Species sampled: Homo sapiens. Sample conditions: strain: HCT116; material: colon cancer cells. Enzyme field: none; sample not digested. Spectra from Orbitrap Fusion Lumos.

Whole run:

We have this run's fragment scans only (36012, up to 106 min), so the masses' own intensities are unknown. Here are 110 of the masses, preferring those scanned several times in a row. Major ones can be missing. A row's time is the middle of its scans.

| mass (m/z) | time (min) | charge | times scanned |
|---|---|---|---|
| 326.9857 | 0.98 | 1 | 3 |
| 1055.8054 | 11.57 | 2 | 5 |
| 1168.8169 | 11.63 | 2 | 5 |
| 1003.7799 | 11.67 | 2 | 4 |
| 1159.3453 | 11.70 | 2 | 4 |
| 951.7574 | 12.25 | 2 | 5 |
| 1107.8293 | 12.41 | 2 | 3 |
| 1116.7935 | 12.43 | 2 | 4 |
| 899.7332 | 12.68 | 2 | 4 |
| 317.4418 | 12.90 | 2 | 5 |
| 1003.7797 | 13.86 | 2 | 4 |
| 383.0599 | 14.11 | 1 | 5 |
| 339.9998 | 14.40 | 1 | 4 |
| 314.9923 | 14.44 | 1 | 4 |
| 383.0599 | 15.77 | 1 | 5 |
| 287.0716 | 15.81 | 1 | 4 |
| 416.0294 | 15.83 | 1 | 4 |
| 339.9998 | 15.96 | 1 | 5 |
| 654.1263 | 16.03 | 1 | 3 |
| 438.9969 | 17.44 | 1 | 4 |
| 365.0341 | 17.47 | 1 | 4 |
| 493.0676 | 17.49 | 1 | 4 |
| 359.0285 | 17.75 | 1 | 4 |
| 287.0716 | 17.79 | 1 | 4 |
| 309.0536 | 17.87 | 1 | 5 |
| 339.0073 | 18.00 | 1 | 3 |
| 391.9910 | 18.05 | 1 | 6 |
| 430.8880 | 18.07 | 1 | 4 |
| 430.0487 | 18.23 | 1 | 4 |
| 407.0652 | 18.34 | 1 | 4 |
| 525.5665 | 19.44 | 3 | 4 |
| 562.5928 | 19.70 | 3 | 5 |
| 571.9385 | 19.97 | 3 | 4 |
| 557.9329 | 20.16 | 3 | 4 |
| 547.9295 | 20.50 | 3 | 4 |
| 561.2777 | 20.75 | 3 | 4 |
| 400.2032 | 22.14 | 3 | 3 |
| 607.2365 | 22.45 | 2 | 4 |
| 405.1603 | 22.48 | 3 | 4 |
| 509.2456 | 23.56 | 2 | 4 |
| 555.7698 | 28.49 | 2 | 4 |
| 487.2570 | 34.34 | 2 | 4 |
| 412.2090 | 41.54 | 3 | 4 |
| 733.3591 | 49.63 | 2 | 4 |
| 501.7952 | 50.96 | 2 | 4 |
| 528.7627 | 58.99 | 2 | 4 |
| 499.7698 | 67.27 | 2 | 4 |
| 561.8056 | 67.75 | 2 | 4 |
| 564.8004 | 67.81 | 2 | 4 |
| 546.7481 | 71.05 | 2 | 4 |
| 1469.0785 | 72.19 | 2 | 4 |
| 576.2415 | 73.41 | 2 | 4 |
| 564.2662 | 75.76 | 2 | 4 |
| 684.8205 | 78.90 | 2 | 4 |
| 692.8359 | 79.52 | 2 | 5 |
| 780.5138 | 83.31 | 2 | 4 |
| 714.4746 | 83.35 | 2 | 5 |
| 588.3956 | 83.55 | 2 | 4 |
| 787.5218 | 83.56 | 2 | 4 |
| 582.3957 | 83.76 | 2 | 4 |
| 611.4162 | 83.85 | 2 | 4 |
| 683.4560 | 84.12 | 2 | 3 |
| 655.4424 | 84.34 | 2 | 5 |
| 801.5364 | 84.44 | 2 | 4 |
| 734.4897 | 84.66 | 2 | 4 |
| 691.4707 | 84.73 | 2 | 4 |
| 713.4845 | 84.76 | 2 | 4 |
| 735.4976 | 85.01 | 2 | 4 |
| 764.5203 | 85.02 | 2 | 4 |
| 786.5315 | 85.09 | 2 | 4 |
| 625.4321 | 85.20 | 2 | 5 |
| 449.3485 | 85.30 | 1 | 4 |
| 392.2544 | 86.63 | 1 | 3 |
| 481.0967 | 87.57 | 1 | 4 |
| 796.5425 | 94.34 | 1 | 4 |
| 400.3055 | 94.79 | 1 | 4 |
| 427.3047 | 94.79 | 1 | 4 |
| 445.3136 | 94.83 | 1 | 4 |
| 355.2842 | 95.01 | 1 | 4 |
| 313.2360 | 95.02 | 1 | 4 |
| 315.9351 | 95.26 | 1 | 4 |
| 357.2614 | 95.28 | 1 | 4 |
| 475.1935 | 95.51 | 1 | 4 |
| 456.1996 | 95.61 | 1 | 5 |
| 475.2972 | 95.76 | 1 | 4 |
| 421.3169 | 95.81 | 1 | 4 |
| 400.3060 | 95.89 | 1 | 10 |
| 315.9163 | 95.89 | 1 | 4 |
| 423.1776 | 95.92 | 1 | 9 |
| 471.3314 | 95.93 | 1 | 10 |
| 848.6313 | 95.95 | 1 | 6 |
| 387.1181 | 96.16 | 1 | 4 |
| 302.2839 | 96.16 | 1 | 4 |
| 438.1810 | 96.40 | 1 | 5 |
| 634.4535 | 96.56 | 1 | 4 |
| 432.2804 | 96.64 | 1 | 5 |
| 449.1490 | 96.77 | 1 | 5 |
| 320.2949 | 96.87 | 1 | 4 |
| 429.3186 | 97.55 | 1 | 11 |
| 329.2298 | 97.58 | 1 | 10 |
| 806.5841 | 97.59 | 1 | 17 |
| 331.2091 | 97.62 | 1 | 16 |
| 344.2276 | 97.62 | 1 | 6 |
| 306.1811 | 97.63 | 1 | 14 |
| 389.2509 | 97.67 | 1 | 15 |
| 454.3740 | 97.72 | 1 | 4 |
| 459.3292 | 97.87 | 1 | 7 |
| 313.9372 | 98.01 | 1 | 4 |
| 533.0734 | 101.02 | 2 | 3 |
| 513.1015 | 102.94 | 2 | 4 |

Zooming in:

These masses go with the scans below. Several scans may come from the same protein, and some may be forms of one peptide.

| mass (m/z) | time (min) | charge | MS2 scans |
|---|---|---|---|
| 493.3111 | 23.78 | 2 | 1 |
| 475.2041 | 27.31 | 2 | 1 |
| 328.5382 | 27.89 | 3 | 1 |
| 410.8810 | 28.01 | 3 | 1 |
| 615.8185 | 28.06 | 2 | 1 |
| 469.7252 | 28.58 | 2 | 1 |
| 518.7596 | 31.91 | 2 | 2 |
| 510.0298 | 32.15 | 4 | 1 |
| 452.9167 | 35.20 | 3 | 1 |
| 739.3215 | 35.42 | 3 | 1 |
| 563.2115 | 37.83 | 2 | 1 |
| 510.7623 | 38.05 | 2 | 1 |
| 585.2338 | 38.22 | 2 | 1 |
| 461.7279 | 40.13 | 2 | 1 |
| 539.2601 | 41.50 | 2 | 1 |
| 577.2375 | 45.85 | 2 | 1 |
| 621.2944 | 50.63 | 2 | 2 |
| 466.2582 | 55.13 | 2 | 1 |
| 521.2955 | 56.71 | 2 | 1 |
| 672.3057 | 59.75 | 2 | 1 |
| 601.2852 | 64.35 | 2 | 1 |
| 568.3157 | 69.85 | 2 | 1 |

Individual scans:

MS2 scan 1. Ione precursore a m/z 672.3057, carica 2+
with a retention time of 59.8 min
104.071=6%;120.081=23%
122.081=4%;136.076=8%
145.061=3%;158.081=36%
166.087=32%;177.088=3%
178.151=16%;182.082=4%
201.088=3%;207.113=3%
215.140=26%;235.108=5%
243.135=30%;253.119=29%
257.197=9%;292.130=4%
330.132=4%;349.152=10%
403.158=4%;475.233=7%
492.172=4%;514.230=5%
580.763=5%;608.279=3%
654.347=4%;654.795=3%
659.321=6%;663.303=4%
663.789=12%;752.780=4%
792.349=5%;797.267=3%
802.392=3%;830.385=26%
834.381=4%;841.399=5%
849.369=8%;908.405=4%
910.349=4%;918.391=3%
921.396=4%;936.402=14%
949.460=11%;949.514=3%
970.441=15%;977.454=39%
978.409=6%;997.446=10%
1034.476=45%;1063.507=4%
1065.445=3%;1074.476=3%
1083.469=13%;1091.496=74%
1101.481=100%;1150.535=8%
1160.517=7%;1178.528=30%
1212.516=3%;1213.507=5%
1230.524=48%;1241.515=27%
Plausible peptides:
#1 IEMERGNFGGSF (secure)
Ions assigned: 120.081 = imm(F), 145.061 = internal GS, 166.087 = y1, 215.140 = a2, 235.108 = y2-H2O, 243.135 = b2, 253.119 = y2, 292.130 = y3-H2O, 349.152 = y4-H2O, 514.230 = y5, 580.763 = b11-H2O 2+, 659.321 = b5, 663.303 = p-H2O 2+, 663.789 = p-NH3 2+, 802.392 = a7, 830.385 = b7, 841.399 = y8, 949.460 = a8, 970.441 = y9, 977.454 = b8, 1034.476 = b9, 1063.507 = a10, 1074.476 = b10-NH3, 1083.469 = y10-H2O, 1091.496 = b10, 1101.481 = y10, 1150.535 = a11, 1160.517 = b11-H2O, 1178.528 = b11, 1212.516 = y11-H2O, 1213.507 = y11-NH3, 1230.524 = y11

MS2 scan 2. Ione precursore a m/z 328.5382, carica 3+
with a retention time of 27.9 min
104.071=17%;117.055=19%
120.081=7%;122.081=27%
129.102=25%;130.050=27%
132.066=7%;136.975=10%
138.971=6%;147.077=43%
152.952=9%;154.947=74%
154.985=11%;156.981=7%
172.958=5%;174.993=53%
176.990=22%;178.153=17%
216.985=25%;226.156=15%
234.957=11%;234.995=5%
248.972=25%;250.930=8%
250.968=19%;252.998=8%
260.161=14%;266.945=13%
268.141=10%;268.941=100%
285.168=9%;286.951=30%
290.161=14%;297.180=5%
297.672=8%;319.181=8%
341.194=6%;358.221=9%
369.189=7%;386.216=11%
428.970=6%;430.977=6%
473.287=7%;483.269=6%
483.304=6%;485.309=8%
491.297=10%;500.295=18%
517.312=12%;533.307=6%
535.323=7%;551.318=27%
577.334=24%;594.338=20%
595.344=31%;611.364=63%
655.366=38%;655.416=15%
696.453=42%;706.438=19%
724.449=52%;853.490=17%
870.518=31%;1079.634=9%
Plausible peptides:
#1 QRTPIKLQ (probable)
Ions assigned: 130.050 = y1-NH3, 147.077 = y1, 260.161 = y2, 268.141 = b2-NH3, 285.168 = b2, 358.221 = a3, 369.189 = b3-NH3, 386.216 = b3, 483.269 = b4, 696.453 = a6, 706.438 = b6-H2O, 724.449 = b6

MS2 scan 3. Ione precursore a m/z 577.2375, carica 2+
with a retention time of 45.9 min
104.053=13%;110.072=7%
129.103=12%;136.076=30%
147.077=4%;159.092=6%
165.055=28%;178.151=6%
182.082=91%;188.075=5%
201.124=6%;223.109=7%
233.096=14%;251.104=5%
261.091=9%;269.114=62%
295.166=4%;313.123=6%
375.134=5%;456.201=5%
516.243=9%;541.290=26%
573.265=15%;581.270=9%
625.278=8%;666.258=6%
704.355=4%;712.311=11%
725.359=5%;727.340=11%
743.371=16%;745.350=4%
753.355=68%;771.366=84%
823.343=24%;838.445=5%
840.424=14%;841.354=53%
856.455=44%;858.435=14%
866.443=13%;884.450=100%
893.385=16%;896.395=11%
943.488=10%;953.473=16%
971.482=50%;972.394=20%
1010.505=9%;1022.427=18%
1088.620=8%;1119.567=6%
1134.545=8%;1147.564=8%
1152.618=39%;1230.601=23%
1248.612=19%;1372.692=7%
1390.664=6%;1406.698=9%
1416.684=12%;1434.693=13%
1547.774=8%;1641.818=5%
Plausible peptides:
#1 MENIHSEMY (secure)
Ions assigned: 104.053 = imm(M), 110.072 = imm(H), 136.076 = imm(Y), 182.082 = y1, 233.096 = a2, 261.091 = b2, 313.123 = y2, 375.134 = b3, 625.278 = b5, 666.258 = y5, 712.311 = b6, 823.343 = b7-H2O, 841.354 = b7, 893.385 = y7, 972.394 = b8, 1022.427 = y8
Another precursor seems to contribute: RTEEGPTLSY, charge 2, m/z 576.78; its peaks: 269.114 = y2, 516.243 = b4, 573.265 = b5, 771.366 = b7, 884.450 = b8, 971.482 = b9

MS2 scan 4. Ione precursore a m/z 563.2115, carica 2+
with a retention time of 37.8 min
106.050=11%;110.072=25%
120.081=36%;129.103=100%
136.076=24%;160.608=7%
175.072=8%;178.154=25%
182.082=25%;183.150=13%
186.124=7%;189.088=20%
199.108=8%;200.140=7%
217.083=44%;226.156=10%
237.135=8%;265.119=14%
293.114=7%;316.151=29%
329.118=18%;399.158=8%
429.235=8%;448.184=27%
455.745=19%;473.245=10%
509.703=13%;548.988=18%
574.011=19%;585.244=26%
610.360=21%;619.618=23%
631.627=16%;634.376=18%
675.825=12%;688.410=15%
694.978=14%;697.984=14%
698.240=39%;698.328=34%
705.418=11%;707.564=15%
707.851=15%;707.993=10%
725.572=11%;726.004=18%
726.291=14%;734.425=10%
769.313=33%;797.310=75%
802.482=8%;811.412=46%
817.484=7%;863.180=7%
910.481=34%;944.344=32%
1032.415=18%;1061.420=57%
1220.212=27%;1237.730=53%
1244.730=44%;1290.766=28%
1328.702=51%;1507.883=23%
Plausible peptides:
#1 DSDDHQVM(ox)Y (probable)
Ions assigned: 110.072 = imm(H), 136.076 = imm(Y), 175.072 = a2, 182.082 = y1, 265.119 = y2-CH4SO, 329.118 = y2, 399.158 = b7 2+, 698.240 = b6, 769.313 = a7, 797.310 = b7, 944.344 = b8

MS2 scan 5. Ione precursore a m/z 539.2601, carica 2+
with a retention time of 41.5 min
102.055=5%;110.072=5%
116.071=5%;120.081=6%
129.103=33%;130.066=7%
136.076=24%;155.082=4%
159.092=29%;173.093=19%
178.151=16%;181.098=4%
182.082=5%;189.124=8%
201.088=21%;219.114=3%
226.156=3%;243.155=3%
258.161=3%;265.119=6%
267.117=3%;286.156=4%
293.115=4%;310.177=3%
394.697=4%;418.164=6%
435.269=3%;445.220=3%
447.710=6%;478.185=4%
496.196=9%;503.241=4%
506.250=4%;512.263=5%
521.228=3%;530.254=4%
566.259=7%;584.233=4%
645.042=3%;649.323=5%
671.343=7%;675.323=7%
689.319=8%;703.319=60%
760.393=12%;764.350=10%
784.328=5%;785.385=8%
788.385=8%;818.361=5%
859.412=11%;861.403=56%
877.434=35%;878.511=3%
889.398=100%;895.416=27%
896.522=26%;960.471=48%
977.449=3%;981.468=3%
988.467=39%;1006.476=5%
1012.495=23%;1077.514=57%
Plausible peptides:
#1 AELDHHWVA (secure)
Ions assigned: 102.055 = imm(E), 110.072 = imm(H), 159.092 = imm(W), 173.093 = a2, 189.124 = y2, 201.088 = b2, 258.161 = internal WV-CO, 286.156 = internal WV, 503.241 = internal LDHH, 512.263 = y4, 530.254 = p-H2O 2+, 566.259 = b5, 649.323 = y5, 675.323 = a6, 703.319 = b6, 764.350 = y6, 861.403 = a7, 877.434 = y7, 889.398 = b7, 960.471 = a8, 988.467 = b8, 1006.476 = y8, 1077.514 = p

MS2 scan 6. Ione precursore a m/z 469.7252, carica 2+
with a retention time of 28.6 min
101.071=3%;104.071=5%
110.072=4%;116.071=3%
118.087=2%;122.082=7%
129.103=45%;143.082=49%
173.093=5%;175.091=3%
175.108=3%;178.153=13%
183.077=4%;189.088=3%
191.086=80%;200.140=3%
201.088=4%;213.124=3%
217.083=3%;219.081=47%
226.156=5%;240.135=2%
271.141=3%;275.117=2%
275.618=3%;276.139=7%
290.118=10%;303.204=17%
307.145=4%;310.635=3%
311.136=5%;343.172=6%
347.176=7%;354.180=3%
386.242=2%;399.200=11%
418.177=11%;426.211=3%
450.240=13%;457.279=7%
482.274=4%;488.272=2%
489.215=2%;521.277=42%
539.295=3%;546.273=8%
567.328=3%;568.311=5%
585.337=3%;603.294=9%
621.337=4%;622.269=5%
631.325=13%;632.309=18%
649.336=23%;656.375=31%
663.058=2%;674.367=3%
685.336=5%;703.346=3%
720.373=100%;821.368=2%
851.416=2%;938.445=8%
Plausible peptides:
#1 SMAQAM(ox)KGV (secure)
Ions assigned: 101.071 = imm(Q), 118.087 = y1, 175.108 = y2, 191.086 = a2, 219.081 = b2, 271.141 = internal AQA, 276.139 = internal M(ox)K, 290.118 = b3, 303.204 = y3, 347.176 = internal AM(ox)K, 386.242 = y4-CH4SO, 418.177 = b4, 426.211 = y8 2+, 450.240 = y4, 457.279 = y5-CH4SO, 489.215 = b5, 521.277 = y5, 585.337 = y6-CH4SO, 632.309 = y6-NH3, 649.336 = y6, 656.375 = y7-CH4SO, 703.346 = y7-NH3, 720.373 = y7, 821.368 = b8, 851.416 = y8, 938.445 = p

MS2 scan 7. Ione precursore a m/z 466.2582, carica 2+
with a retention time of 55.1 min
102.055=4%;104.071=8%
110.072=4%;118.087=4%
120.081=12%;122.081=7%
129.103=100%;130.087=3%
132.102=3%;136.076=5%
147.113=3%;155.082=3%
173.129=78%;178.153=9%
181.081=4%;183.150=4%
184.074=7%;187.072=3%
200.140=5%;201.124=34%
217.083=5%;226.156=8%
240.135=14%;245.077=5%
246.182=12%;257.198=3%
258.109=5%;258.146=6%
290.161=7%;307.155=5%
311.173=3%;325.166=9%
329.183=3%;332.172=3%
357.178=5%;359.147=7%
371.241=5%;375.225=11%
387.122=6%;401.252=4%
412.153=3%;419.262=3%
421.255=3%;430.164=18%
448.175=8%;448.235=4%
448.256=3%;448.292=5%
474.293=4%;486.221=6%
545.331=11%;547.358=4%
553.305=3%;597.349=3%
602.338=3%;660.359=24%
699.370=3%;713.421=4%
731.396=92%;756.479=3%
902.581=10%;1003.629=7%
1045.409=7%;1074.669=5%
Plausible peptides:
#1 SLADAVEKV (probable)
Ions assigned: 102.055 = imm(E), 118.087 = y1, 173.129 = a2, 187.072 = internal AD, 201.124 = b2, 240.135 = internal EK-H2O, 246.182 = y2, 258.109 = internal ADA, 258.146 = internal EK, 357.178 = internal ADAV, 375.225 = y3, 474.293 = y4, 545.331 = y5, 660.359 = y6, 731.396 = y7

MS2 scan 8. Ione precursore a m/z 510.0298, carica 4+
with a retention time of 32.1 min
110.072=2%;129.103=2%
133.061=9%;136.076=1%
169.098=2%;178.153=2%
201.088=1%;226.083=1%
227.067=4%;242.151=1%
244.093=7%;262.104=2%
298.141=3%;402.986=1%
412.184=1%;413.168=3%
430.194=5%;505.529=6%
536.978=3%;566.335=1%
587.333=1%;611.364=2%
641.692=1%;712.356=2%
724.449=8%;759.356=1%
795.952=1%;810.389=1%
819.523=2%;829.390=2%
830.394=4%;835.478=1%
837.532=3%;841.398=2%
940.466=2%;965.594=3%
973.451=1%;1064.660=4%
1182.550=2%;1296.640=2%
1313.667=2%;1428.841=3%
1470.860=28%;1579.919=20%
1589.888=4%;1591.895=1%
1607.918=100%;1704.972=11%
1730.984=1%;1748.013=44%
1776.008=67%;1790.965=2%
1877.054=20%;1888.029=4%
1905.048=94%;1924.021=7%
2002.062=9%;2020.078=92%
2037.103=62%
Plausible peptides:
#1 IQRTPKIQVYSRHPAEN (secure)
Ions assigned: 110.072 = imm(H), 133.061 = y1, 136.076 = imm(Y), 169.098 = internal PA, 201.088 = internal AE, 242.151 = b2, 244.093 = y2-H2O, 262.104 = y2, 298.141 = internal PAE, 412.184 = y4-H2O, 413.168 = y4-NH3, 430.194 = y4, 505.529 = p-H2O 4+, 724.449 = b6, 795.952 = b13-NH3 2+, 810.389 = y7, 819.523 = b7-H2O, 837.532 = b7, 965.594 = b8, 973.451 = y8, 1064.660 = b9, 1296.640 = y11-NH3, 1313.667 = y11, 1470.860 = b12, 1579.919 = a13, 1607.918 = b13, 1704.972 = b14, 1748.013 = a15, 1776.008 = b15, 1877.054 = a16, 1888.029 = b16-NH3, 1905.048 = b16, 1924.021 = y16, 2037.103 = p

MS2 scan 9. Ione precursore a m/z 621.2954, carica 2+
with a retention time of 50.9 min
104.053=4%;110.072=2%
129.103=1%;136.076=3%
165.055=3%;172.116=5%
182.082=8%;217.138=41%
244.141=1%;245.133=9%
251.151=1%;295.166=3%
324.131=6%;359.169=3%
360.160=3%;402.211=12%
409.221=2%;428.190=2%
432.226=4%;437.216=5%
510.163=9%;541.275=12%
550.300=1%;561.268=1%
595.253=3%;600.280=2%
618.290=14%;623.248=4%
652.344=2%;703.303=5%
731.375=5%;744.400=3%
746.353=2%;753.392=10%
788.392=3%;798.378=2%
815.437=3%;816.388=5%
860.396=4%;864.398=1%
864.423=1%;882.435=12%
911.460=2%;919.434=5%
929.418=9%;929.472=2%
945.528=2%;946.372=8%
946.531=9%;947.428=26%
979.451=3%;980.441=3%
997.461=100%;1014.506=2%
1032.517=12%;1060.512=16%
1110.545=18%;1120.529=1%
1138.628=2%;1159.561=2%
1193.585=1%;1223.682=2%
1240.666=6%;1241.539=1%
Plausible peptides:
#1 MIDETRNSLY (secure)
Ions assigned: 104.053 = imm(M), 136.076 = imm(Y), 182.082 = y1, 217.138 = a2, 245.133 = b2, 295.166 = y2, 360.160 = b3, 652.344 = y5, 746.353 = b6, 753.392 = y6, 860.396 = b7, 864.423 = y7-H2O, 882.435 = y7, 919.434 = a8, 929.418 = b8-H2O, 947.428 = b8, 979.451 = y8-H2O, 980.441 = y8-NH3, 997.461 = y8, 1032.517 = a9, 1060.512 = b9, 1110.545 = y9

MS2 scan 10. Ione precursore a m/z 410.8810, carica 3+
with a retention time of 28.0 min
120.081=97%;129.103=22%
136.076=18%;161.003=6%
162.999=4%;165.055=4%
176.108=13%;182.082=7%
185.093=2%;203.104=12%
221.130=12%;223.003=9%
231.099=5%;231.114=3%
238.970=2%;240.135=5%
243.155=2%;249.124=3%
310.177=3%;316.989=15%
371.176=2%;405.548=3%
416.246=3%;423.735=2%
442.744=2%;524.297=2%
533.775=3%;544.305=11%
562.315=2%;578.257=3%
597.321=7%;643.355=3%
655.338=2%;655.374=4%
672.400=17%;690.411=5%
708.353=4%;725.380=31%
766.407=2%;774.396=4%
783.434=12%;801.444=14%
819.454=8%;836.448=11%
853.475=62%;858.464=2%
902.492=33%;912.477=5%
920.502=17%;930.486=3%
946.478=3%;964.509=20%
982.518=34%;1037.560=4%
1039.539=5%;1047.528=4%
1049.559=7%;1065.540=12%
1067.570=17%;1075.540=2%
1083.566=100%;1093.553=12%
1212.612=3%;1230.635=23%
Plausible peptides:
#1 FTEKQRMKY (secure)
Ions assigned: 120.081 = imm(F), 136.076 = imm(Y), 182.082 = y1, 203.104 = internal TE-CO, 221.130 = a2, 231.099 = internal TE, 231.114 = b2-H2O, 249.124 = b2, 310.177 = y2, 416.246 = internal RMK, 533.775 = y8-NH3 2+, 544.305 = internal KQRM, 597.321 = y4, 708.353 = y5-NH3, 725.380 = y5, 836.448 = y6-NH3, 853.475 = y6, 964.509 = y7-H2O, 982.518 = y7, 1049.559 = b8, 1083.566 = y8, 1230.635 = p

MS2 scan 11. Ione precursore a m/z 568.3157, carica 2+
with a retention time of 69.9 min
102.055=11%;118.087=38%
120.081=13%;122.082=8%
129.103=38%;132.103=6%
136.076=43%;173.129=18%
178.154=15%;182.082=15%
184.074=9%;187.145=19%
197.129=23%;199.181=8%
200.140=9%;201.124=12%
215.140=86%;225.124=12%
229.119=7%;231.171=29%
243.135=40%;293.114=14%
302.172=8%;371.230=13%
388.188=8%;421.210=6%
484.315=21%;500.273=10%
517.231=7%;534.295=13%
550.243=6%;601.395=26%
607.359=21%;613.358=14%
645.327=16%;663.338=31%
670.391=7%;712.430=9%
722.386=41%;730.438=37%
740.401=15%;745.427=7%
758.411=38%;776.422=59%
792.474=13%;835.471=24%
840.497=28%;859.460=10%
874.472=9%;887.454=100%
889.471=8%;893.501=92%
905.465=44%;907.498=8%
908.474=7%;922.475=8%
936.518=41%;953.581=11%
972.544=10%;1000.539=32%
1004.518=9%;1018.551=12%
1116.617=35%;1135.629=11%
Plausible peptides:
#1 ELYEKLELV (secure)
Ions assigned: 102.055 = a1, 118.087 = y1, 136.076 = imm(Y), 215.140 = a2, 225.124 = b2-H2O, 231.171 = y2, 243.135 = b2, 293.114 = internal YE, 371.230 = internal EKL, 388.188 = b3-H2O, 421.210 = internal YEK, 484.315 = internal KLEL, 500.273 = internal EKLE, 517.231 = b4-H2O, 534.295 = internal LYEK, 601.395 = y5, 645.327 = b5-H2O, 663.338 = b5, 712.430 = y6-H2O, 730.438 = y6, 758.411 = b6-H2O, 776.422 = b6, 887.454 = b7-H2O, 893.501 = y7, 905.465 = b7, 1000.539 = b8-H2O, 1018.551 = b8, 1135.629 = p
Another precursor seems to contribute: SLTIDGIRYV, charge 2, m/z 568.82; its peaks: 201.124 = b2, 302.172 = b3, 607.359 = y5, 722.386 = y6, 835.471 = y7, 936.518 = y8

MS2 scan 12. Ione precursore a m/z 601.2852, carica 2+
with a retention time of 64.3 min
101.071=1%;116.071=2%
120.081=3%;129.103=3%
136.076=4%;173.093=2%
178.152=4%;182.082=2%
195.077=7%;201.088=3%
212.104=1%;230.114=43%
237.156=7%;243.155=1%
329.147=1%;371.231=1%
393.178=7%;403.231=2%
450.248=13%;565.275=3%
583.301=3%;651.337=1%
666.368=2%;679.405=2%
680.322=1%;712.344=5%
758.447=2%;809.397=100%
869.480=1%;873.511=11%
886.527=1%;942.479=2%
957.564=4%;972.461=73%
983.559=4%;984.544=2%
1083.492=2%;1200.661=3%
Plausible peptides:
#1 TQYPFDFRGA (secure)
Ions assigned: 101.071 = imm(Q), 120.081 = imm(F), 136.076 = imm(Y), 212.104 = b2-H2O, 230.114 = b2, 393.178 = b3, 450.248 = y4, 565.275 = y5, 712.344 = y6, 809.397 = y7, 972.461 = y8, 1083.492 = y9-NH3

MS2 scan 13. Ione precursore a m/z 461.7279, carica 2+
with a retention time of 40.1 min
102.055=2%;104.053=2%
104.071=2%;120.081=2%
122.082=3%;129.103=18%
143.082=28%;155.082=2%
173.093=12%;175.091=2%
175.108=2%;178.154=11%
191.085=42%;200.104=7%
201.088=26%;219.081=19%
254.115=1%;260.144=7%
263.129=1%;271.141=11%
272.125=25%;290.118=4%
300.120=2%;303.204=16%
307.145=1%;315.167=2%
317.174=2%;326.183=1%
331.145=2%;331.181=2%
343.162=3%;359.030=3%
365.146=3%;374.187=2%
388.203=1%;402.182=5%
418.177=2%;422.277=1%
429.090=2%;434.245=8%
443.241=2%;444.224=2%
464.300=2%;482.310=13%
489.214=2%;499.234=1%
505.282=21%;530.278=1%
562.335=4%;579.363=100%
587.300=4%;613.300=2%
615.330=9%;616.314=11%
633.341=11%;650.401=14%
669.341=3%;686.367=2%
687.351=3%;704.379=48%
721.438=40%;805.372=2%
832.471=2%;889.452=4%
Compared with scan 6, this peptide measures about 15.99 Da lighter. The peaks in common include scan 6's b2, b3, b4, b5, y2 and y3. Moved by the same mass: scan 6's b8 to 805.372, y4 to 434.245, y5 to 505.282, y6 to 633.341, y7 to 704.379.
Plausible peptides:
#1 SMAQAMKGV (secure)
Ions assigned: 104.053 = imm(M), 175.108 = y2, 191.085 = a2, 219.081 = b2, 271.141 = internal AQA, 290.118 = b3, 303.204 = y3, 317.174 = y6 2+, 331.145 = internal MAQ, 331.181 = internal AMK, 388.203 = internal AMKG, 402.182 = internal MAQA, 418.177 = b4, 434.245 = y4, 489.214 = b5, 505.282 = y5, 616.314 = y6-NH3, 633.341 = y6, 687.351 = y7-NH3, 704.379 = y7, 805.372 = b8
Another precursor seems to contribute: AEAAPPLRP, charge 2, m/z 461.26; its peaks: 201.088 = b2, 272.125 = b3, 343.162 = b4, 482.310 = y4, 579.363 = y5, 650.401 = y6, 721.438 = y7

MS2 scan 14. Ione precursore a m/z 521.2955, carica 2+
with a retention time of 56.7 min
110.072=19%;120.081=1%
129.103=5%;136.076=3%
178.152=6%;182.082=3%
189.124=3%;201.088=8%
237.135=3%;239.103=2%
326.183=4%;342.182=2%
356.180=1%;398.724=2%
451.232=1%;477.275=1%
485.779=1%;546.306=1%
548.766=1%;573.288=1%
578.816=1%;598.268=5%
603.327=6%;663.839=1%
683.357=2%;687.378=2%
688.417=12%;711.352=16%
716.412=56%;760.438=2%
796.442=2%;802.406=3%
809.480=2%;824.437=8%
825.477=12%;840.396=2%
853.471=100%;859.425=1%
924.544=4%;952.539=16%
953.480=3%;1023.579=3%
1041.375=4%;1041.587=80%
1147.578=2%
Plausible peptides:
#1 RELFGIHVA (secure)
Ions assigned: 110.072 = imm(H), 120.081 = imm(F), 189.124 = y2, 237.135 = internal HV, 326.183 = y3, 546.306 = b4, 603.327 = b5, 688.417 = a6, 716.412 = b6, 825.477 = a7, 853.471 = b7, 924.544 = a8, 952.539 = b8, 1041.587 = p

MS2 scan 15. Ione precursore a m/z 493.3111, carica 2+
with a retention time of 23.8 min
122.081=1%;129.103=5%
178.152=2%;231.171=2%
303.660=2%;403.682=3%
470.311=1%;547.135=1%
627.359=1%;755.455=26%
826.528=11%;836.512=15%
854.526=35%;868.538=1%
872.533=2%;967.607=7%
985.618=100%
Plausible peptides:
#1 VREKGGKVL (uncertain)
#2 LRQTAGKVL (outside chance)
Different peptides fit this precursor.
Ions assigned under the best match: 231.171 = y2, 627.359 = b6, 755.455 = b7, 826.528 = a8, 836.512 = b8-H2O, 854.526 = b8, 868.538 = y8-H2O, 985.618 = p

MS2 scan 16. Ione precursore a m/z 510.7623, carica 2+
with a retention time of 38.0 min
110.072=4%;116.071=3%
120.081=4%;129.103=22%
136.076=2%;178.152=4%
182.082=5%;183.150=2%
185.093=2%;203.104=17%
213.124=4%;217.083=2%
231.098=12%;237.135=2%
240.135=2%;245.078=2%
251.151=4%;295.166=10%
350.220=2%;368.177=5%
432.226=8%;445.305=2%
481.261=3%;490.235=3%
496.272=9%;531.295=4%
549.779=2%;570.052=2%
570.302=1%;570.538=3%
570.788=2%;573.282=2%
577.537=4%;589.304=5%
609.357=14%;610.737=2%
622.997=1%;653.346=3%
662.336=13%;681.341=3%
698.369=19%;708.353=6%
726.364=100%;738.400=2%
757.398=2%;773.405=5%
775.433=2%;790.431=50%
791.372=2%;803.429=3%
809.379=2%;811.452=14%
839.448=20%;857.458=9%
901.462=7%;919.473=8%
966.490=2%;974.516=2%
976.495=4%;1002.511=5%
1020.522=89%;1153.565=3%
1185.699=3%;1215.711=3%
Plausible peptides:
#1 TEKMVHIY (secure)
Ions assigned: 110.072 = imm(H), 136.076 = imm(Y), 182.082 = y1, 203.104 = a2, 231.098 = b2, 237.135 = internal VH, 251.151 = internal HI, 295.166 = y2, 350.220 = internal VHI, 368.177 = internal MVH, 432.226 = y3, 481.261 = internal MVHI, 490.235 = b4, 496.272 = internal KMVH, 531.295 = y4, 589.304 = b5, 662.336 = y5, 698.369 = a6, 708.353 = b6-H2O, 726.364 = b6, 773.405 = y6-NH3, 790.431 = y6, 811.452 = a7, 839.448 = b7, 901.462 = y7-H2O, 919.473 = y7, 1020.522 = p

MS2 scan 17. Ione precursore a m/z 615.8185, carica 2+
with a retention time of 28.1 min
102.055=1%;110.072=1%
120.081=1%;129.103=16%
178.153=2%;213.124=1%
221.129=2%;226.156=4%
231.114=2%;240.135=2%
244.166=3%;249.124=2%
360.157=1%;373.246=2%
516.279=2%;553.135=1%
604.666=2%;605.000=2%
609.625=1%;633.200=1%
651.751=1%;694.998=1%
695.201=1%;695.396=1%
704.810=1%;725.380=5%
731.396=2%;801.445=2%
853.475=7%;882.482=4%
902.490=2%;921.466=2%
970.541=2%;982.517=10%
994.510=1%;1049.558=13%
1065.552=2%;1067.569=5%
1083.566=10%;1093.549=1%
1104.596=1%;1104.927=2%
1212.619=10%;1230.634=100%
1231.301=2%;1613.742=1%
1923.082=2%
The same neutral mass as scan 10, at another charge and at about the same time. The peaks in common include scan 10's b2, b8, y5, y6, y7 and y8.
Plausible peptides:
#1 FTEKQRMKY (secure)
Ions assigned: 102.055 = imm(E), 120.081 = imm(F), 221.129 = a2, 231.114 = b2-H2O, 249.124 = b2, 360.157 = b3-H2O, 516.279 = b8-H2O 2+, 725.380 = y5, 853.475 = y6, 921.466 = b7, 982.517 = y7, 1049.558 = b8, 1065.552 = y8-H2O, 1083.566 = y8, 1230.634 = p

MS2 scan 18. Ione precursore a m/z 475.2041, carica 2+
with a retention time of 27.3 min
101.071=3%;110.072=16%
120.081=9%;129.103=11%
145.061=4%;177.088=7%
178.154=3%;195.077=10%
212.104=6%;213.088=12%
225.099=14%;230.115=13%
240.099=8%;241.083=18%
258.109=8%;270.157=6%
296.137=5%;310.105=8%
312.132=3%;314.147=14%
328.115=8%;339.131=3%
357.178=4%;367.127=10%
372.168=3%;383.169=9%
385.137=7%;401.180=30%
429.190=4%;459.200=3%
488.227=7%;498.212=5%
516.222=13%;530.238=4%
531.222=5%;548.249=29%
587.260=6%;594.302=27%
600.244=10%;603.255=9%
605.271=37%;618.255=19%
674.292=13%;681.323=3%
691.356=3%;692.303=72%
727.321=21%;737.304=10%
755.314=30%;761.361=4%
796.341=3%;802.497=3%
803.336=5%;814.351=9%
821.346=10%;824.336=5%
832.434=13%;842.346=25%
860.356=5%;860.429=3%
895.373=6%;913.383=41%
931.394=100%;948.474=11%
Plausible peptides:
#1 QESGFSHSA (secure)
Ions assigned: 101.071 = a1, 110.072 = imm(H), 120.081 = imm(F), 145.061 = internal SG, 177.088 = y2, 225.099 = internal SH, 230.115 = a2, 240.099 = b2-H2O, 241.083 = b2-NH3, 258.109 = b2, 296.137 = y3-H2O, 312.132 = internal SHS, 314.147 = y3, 328.115 = b3-NH3, 372.168 = internal FSH, 383.169 = y4-H2O, 385.137 = b4-NH3, 401.180 = y4, 429.190 = internal GFSH, 459.200 = internal FSHS, 530.238 = y5-H2O, 531.222 = b5-H2O, 548.249 = y5, 587.260 = y6-H2O, 605.271 = y6, 618.255 = b6-H2O, 674.292 = y7-H2O, 692.303 = y7, 755.314 = b7-H2O, 803.336 = y8-H2O, 821.346 = y8, 842.346 = b8-H2O, 860.356 = b8

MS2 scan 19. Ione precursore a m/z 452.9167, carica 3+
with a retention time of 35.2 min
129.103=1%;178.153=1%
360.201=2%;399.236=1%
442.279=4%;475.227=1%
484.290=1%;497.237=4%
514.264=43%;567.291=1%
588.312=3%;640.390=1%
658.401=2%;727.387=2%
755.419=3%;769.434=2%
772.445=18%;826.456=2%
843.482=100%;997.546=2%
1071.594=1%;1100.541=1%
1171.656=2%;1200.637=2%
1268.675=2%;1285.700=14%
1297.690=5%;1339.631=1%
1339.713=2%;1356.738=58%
Plausible peptides:
#1 REIDVRIDRNA (probable)
#2 REIDVRLDRNA (outside chance)
Mass alone cannot separate the I and L versions.
Ions assigned under the best match: 360.201 = y3, 399.236 = b3, 475.227 = y4, 484.290 = internal IDVR, 497.237 = b4-NH3, 514.264 = b4, 588.312 = y5, 727.387 = y6-NH3, 769.434 = b6, 826.456 = y7-NH3, 843.482 = y7, 997.546 = b8, 1071.594 = y9, 1200.637 = y10, 1356.738 = p

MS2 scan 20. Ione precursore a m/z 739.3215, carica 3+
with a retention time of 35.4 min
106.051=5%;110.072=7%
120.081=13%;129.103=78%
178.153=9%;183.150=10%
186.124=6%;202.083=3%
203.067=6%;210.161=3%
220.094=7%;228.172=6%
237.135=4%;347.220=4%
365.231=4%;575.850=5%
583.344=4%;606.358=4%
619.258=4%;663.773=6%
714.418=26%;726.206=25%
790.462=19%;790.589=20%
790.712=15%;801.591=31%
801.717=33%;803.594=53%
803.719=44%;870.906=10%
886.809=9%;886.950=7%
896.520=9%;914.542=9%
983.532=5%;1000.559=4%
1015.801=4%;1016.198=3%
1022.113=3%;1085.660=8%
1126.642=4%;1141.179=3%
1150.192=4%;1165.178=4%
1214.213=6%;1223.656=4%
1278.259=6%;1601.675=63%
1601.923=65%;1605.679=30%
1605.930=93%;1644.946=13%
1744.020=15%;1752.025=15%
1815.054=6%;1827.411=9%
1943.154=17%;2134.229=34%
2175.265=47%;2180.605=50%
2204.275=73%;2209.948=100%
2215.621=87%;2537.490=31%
Plausible peptides: unknown

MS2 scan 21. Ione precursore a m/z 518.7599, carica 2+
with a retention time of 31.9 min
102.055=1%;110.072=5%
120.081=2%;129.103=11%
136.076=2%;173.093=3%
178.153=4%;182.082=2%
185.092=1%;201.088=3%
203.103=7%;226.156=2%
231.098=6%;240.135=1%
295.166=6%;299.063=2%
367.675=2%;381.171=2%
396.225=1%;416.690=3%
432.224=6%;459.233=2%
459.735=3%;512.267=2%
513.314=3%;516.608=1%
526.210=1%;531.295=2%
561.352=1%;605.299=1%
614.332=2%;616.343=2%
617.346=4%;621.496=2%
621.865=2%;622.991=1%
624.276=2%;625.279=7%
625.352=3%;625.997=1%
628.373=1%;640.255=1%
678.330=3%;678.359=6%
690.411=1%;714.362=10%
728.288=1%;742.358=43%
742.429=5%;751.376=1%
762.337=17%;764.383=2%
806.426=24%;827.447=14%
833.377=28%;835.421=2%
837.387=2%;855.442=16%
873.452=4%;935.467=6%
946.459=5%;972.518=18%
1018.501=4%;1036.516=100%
Compared with scan 16, the neutral mass is about 16.00 Da heavier. Recurring here: scan 16's b2, y1, y2, y3 and y4. Moved by the same mass: scan 16's b5 to 605.299, b6 to 742.358, b7 to 855.442, y5 to 678.330, y6 to 806.426.
Plausible peptides:
#1 TEKM(ox)VHIY (secure)
Ions assigned: 102.055 = imm(E), 110.072 = imm(H), 136.076 = imm(Y), 182.082 = y1, 203.103 = a2, 231.098 = b2, 295.166 = y2, 432.224 = y3, 459.233 = y7-H2O 2+, 512.267 = internal KM(ox)VH, 531.295 = y4, 605.299 = b5, 614.332 = y5-CH4SO, 678.330 = y5, 678.359 = b6-CH4SO, 714.362 = a6, 742.358 = b6, 742.429 = y6-CH4SO, 806.426 = y6, 827.447 = a7, 855.442 = b7, 935.467 = y7, 1036.516 = p

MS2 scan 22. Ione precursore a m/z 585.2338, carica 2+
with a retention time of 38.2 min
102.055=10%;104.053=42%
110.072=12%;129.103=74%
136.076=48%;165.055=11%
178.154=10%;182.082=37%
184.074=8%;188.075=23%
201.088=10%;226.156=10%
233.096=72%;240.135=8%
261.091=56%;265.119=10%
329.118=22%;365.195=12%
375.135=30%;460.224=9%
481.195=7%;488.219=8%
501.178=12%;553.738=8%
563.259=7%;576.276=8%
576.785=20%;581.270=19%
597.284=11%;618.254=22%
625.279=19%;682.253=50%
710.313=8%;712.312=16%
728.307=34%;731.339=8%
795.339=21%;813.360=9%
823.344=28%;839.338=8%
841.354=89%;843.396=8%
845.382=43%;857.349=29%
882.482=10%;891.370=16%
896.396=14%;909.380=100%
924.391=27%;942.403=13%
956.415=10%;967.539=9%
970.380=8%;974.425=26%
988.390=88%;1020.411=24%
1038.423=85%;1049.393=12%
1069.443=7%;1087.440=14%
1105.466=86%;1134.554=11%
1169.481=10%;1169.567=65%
Relative to scan 3, this peptide measures about 15.99 Da heavier. The peaks in common include that scan's b2, b3, b5, b6, b7 and y1. Shifted by that mass: scan 3's b8 to 988.390, y2 to 329.118, y5 to 682.253, y7 to 909.380, y8 to 1038.423.
Plausible peptides:
#1 MENIHSEM(ox)Y (secure)
Ions assigned: 102.055 = imm(E), 104.053 = imm(M), 110.072 = imm(H), 136.076 = imm(Y), 182.082 = y1, 233.096 = a2, 261.091 = b2, 265.119 = y2-CH4SO, 329.118 = y2, 365.195 = internal NIH, 375.135 = b3, 460.224 = a4, 481.195 = y4-CH4SO, 488.219 = b4, 501.178 = internal HSEM(ox), 597.284 = a5, 618.254 = y5-CH4SO, 625.279 = b5, 682.253 = y5, 712.312 = b6, 731.339 = y6-CH4SO, 795.339 = y6, 813.360 = a7, 823.344 = b7-H2O, 841.354 = b7, 845.382 = y7-CH4SO, 891.370 = y7-H2O, 909.380 = y7, 924.391 = b8-CH4SO, 970.380 = b8-H2O, 974.425 = y8-CH4SO, 988.390 = b8, 1020.411 = y8-H2O, 1038.423 = y8

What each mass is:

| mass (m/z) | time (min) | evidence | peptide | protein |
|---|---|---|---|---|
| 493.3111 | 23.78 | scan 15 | VREKGGKVL (uncertain) | DUSP5, if the peptide is right |
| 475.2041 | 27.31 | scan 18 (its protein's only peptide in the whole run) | QESGFSHSA | TBL1Y (or a close relative) (rests on one peptide) |
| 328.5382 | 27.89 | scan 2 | QRTPIKLQ | - |
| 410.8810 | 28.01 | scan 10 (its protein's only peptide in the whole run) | FTEKQRMKY | ANKRD18A (rests on one peptide) |
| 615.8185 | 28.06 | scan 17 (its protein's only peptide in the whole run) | FTEKQRMKY | ANKRD18A (rests on one peptide) |
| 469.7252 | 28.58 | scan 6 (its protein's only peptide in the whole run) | SMAQAM(ox)KGV | CHMP2A (rests on one peptide) |
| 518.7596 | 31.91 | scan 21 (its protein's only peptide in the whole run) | TEKM(ox)VHIY | RFWD3 (rests on one peptide) |
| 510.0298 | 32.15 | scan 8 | IQRTPKIQVYSRHPAEN | B2M |
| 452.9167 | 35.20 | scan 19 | REIDVRIDRNA | HNRNPM (or a close relative) |
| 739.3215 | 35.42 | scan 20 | unlabelled | - |
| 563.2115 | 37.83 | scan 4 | DSDDHQVM(ox)Y | FRAS1 |
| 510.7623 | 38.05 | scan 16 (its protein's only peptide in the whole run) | TEKMVHIY | RFWD3 (rests on one peptide) |
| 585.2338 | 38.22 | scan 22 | MENIHSEM(ox)Y | RRM2 |
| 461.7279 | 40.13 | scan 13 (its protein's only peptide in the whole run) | SMAQAMKGV | CHMP2A (rests on one peptide) |
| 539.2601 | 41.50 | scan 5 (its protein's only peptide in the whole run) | AELDHHWVA | KAZN (rests on one peptide) |
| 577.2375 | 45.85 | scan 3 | MENIHSEMY | RRM2 |
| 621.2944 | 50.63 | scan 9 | MIDETRNSLY | IMMT |
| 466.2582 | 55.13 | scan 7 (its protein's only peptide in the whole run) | SLADAVEKV | CCDC122 (rests on one peptide) |
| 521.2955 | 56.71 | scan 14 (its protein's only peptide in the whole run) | RELFGIHVA | CIAO3 (rests on one peptide) |
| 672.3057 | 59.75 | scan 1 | IEMERGNFGGSF | HNRNPM |
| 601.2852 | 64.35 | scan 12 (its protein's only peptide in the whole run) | TQYPFDFRGA | ENTPD2 (rests on one peptide) |
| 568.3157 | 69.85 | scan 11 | ELYEKLELV | CDK9 |

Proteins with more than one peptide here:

- Scans 1 and 19: 2 peptides of Heterogeneous nuclear ribonucleoprotein M (HNRNPM, P52272). These scans cover residues 623-634 and 720-730 of its 730 residues. 1 of the peptides could also come from a close relative.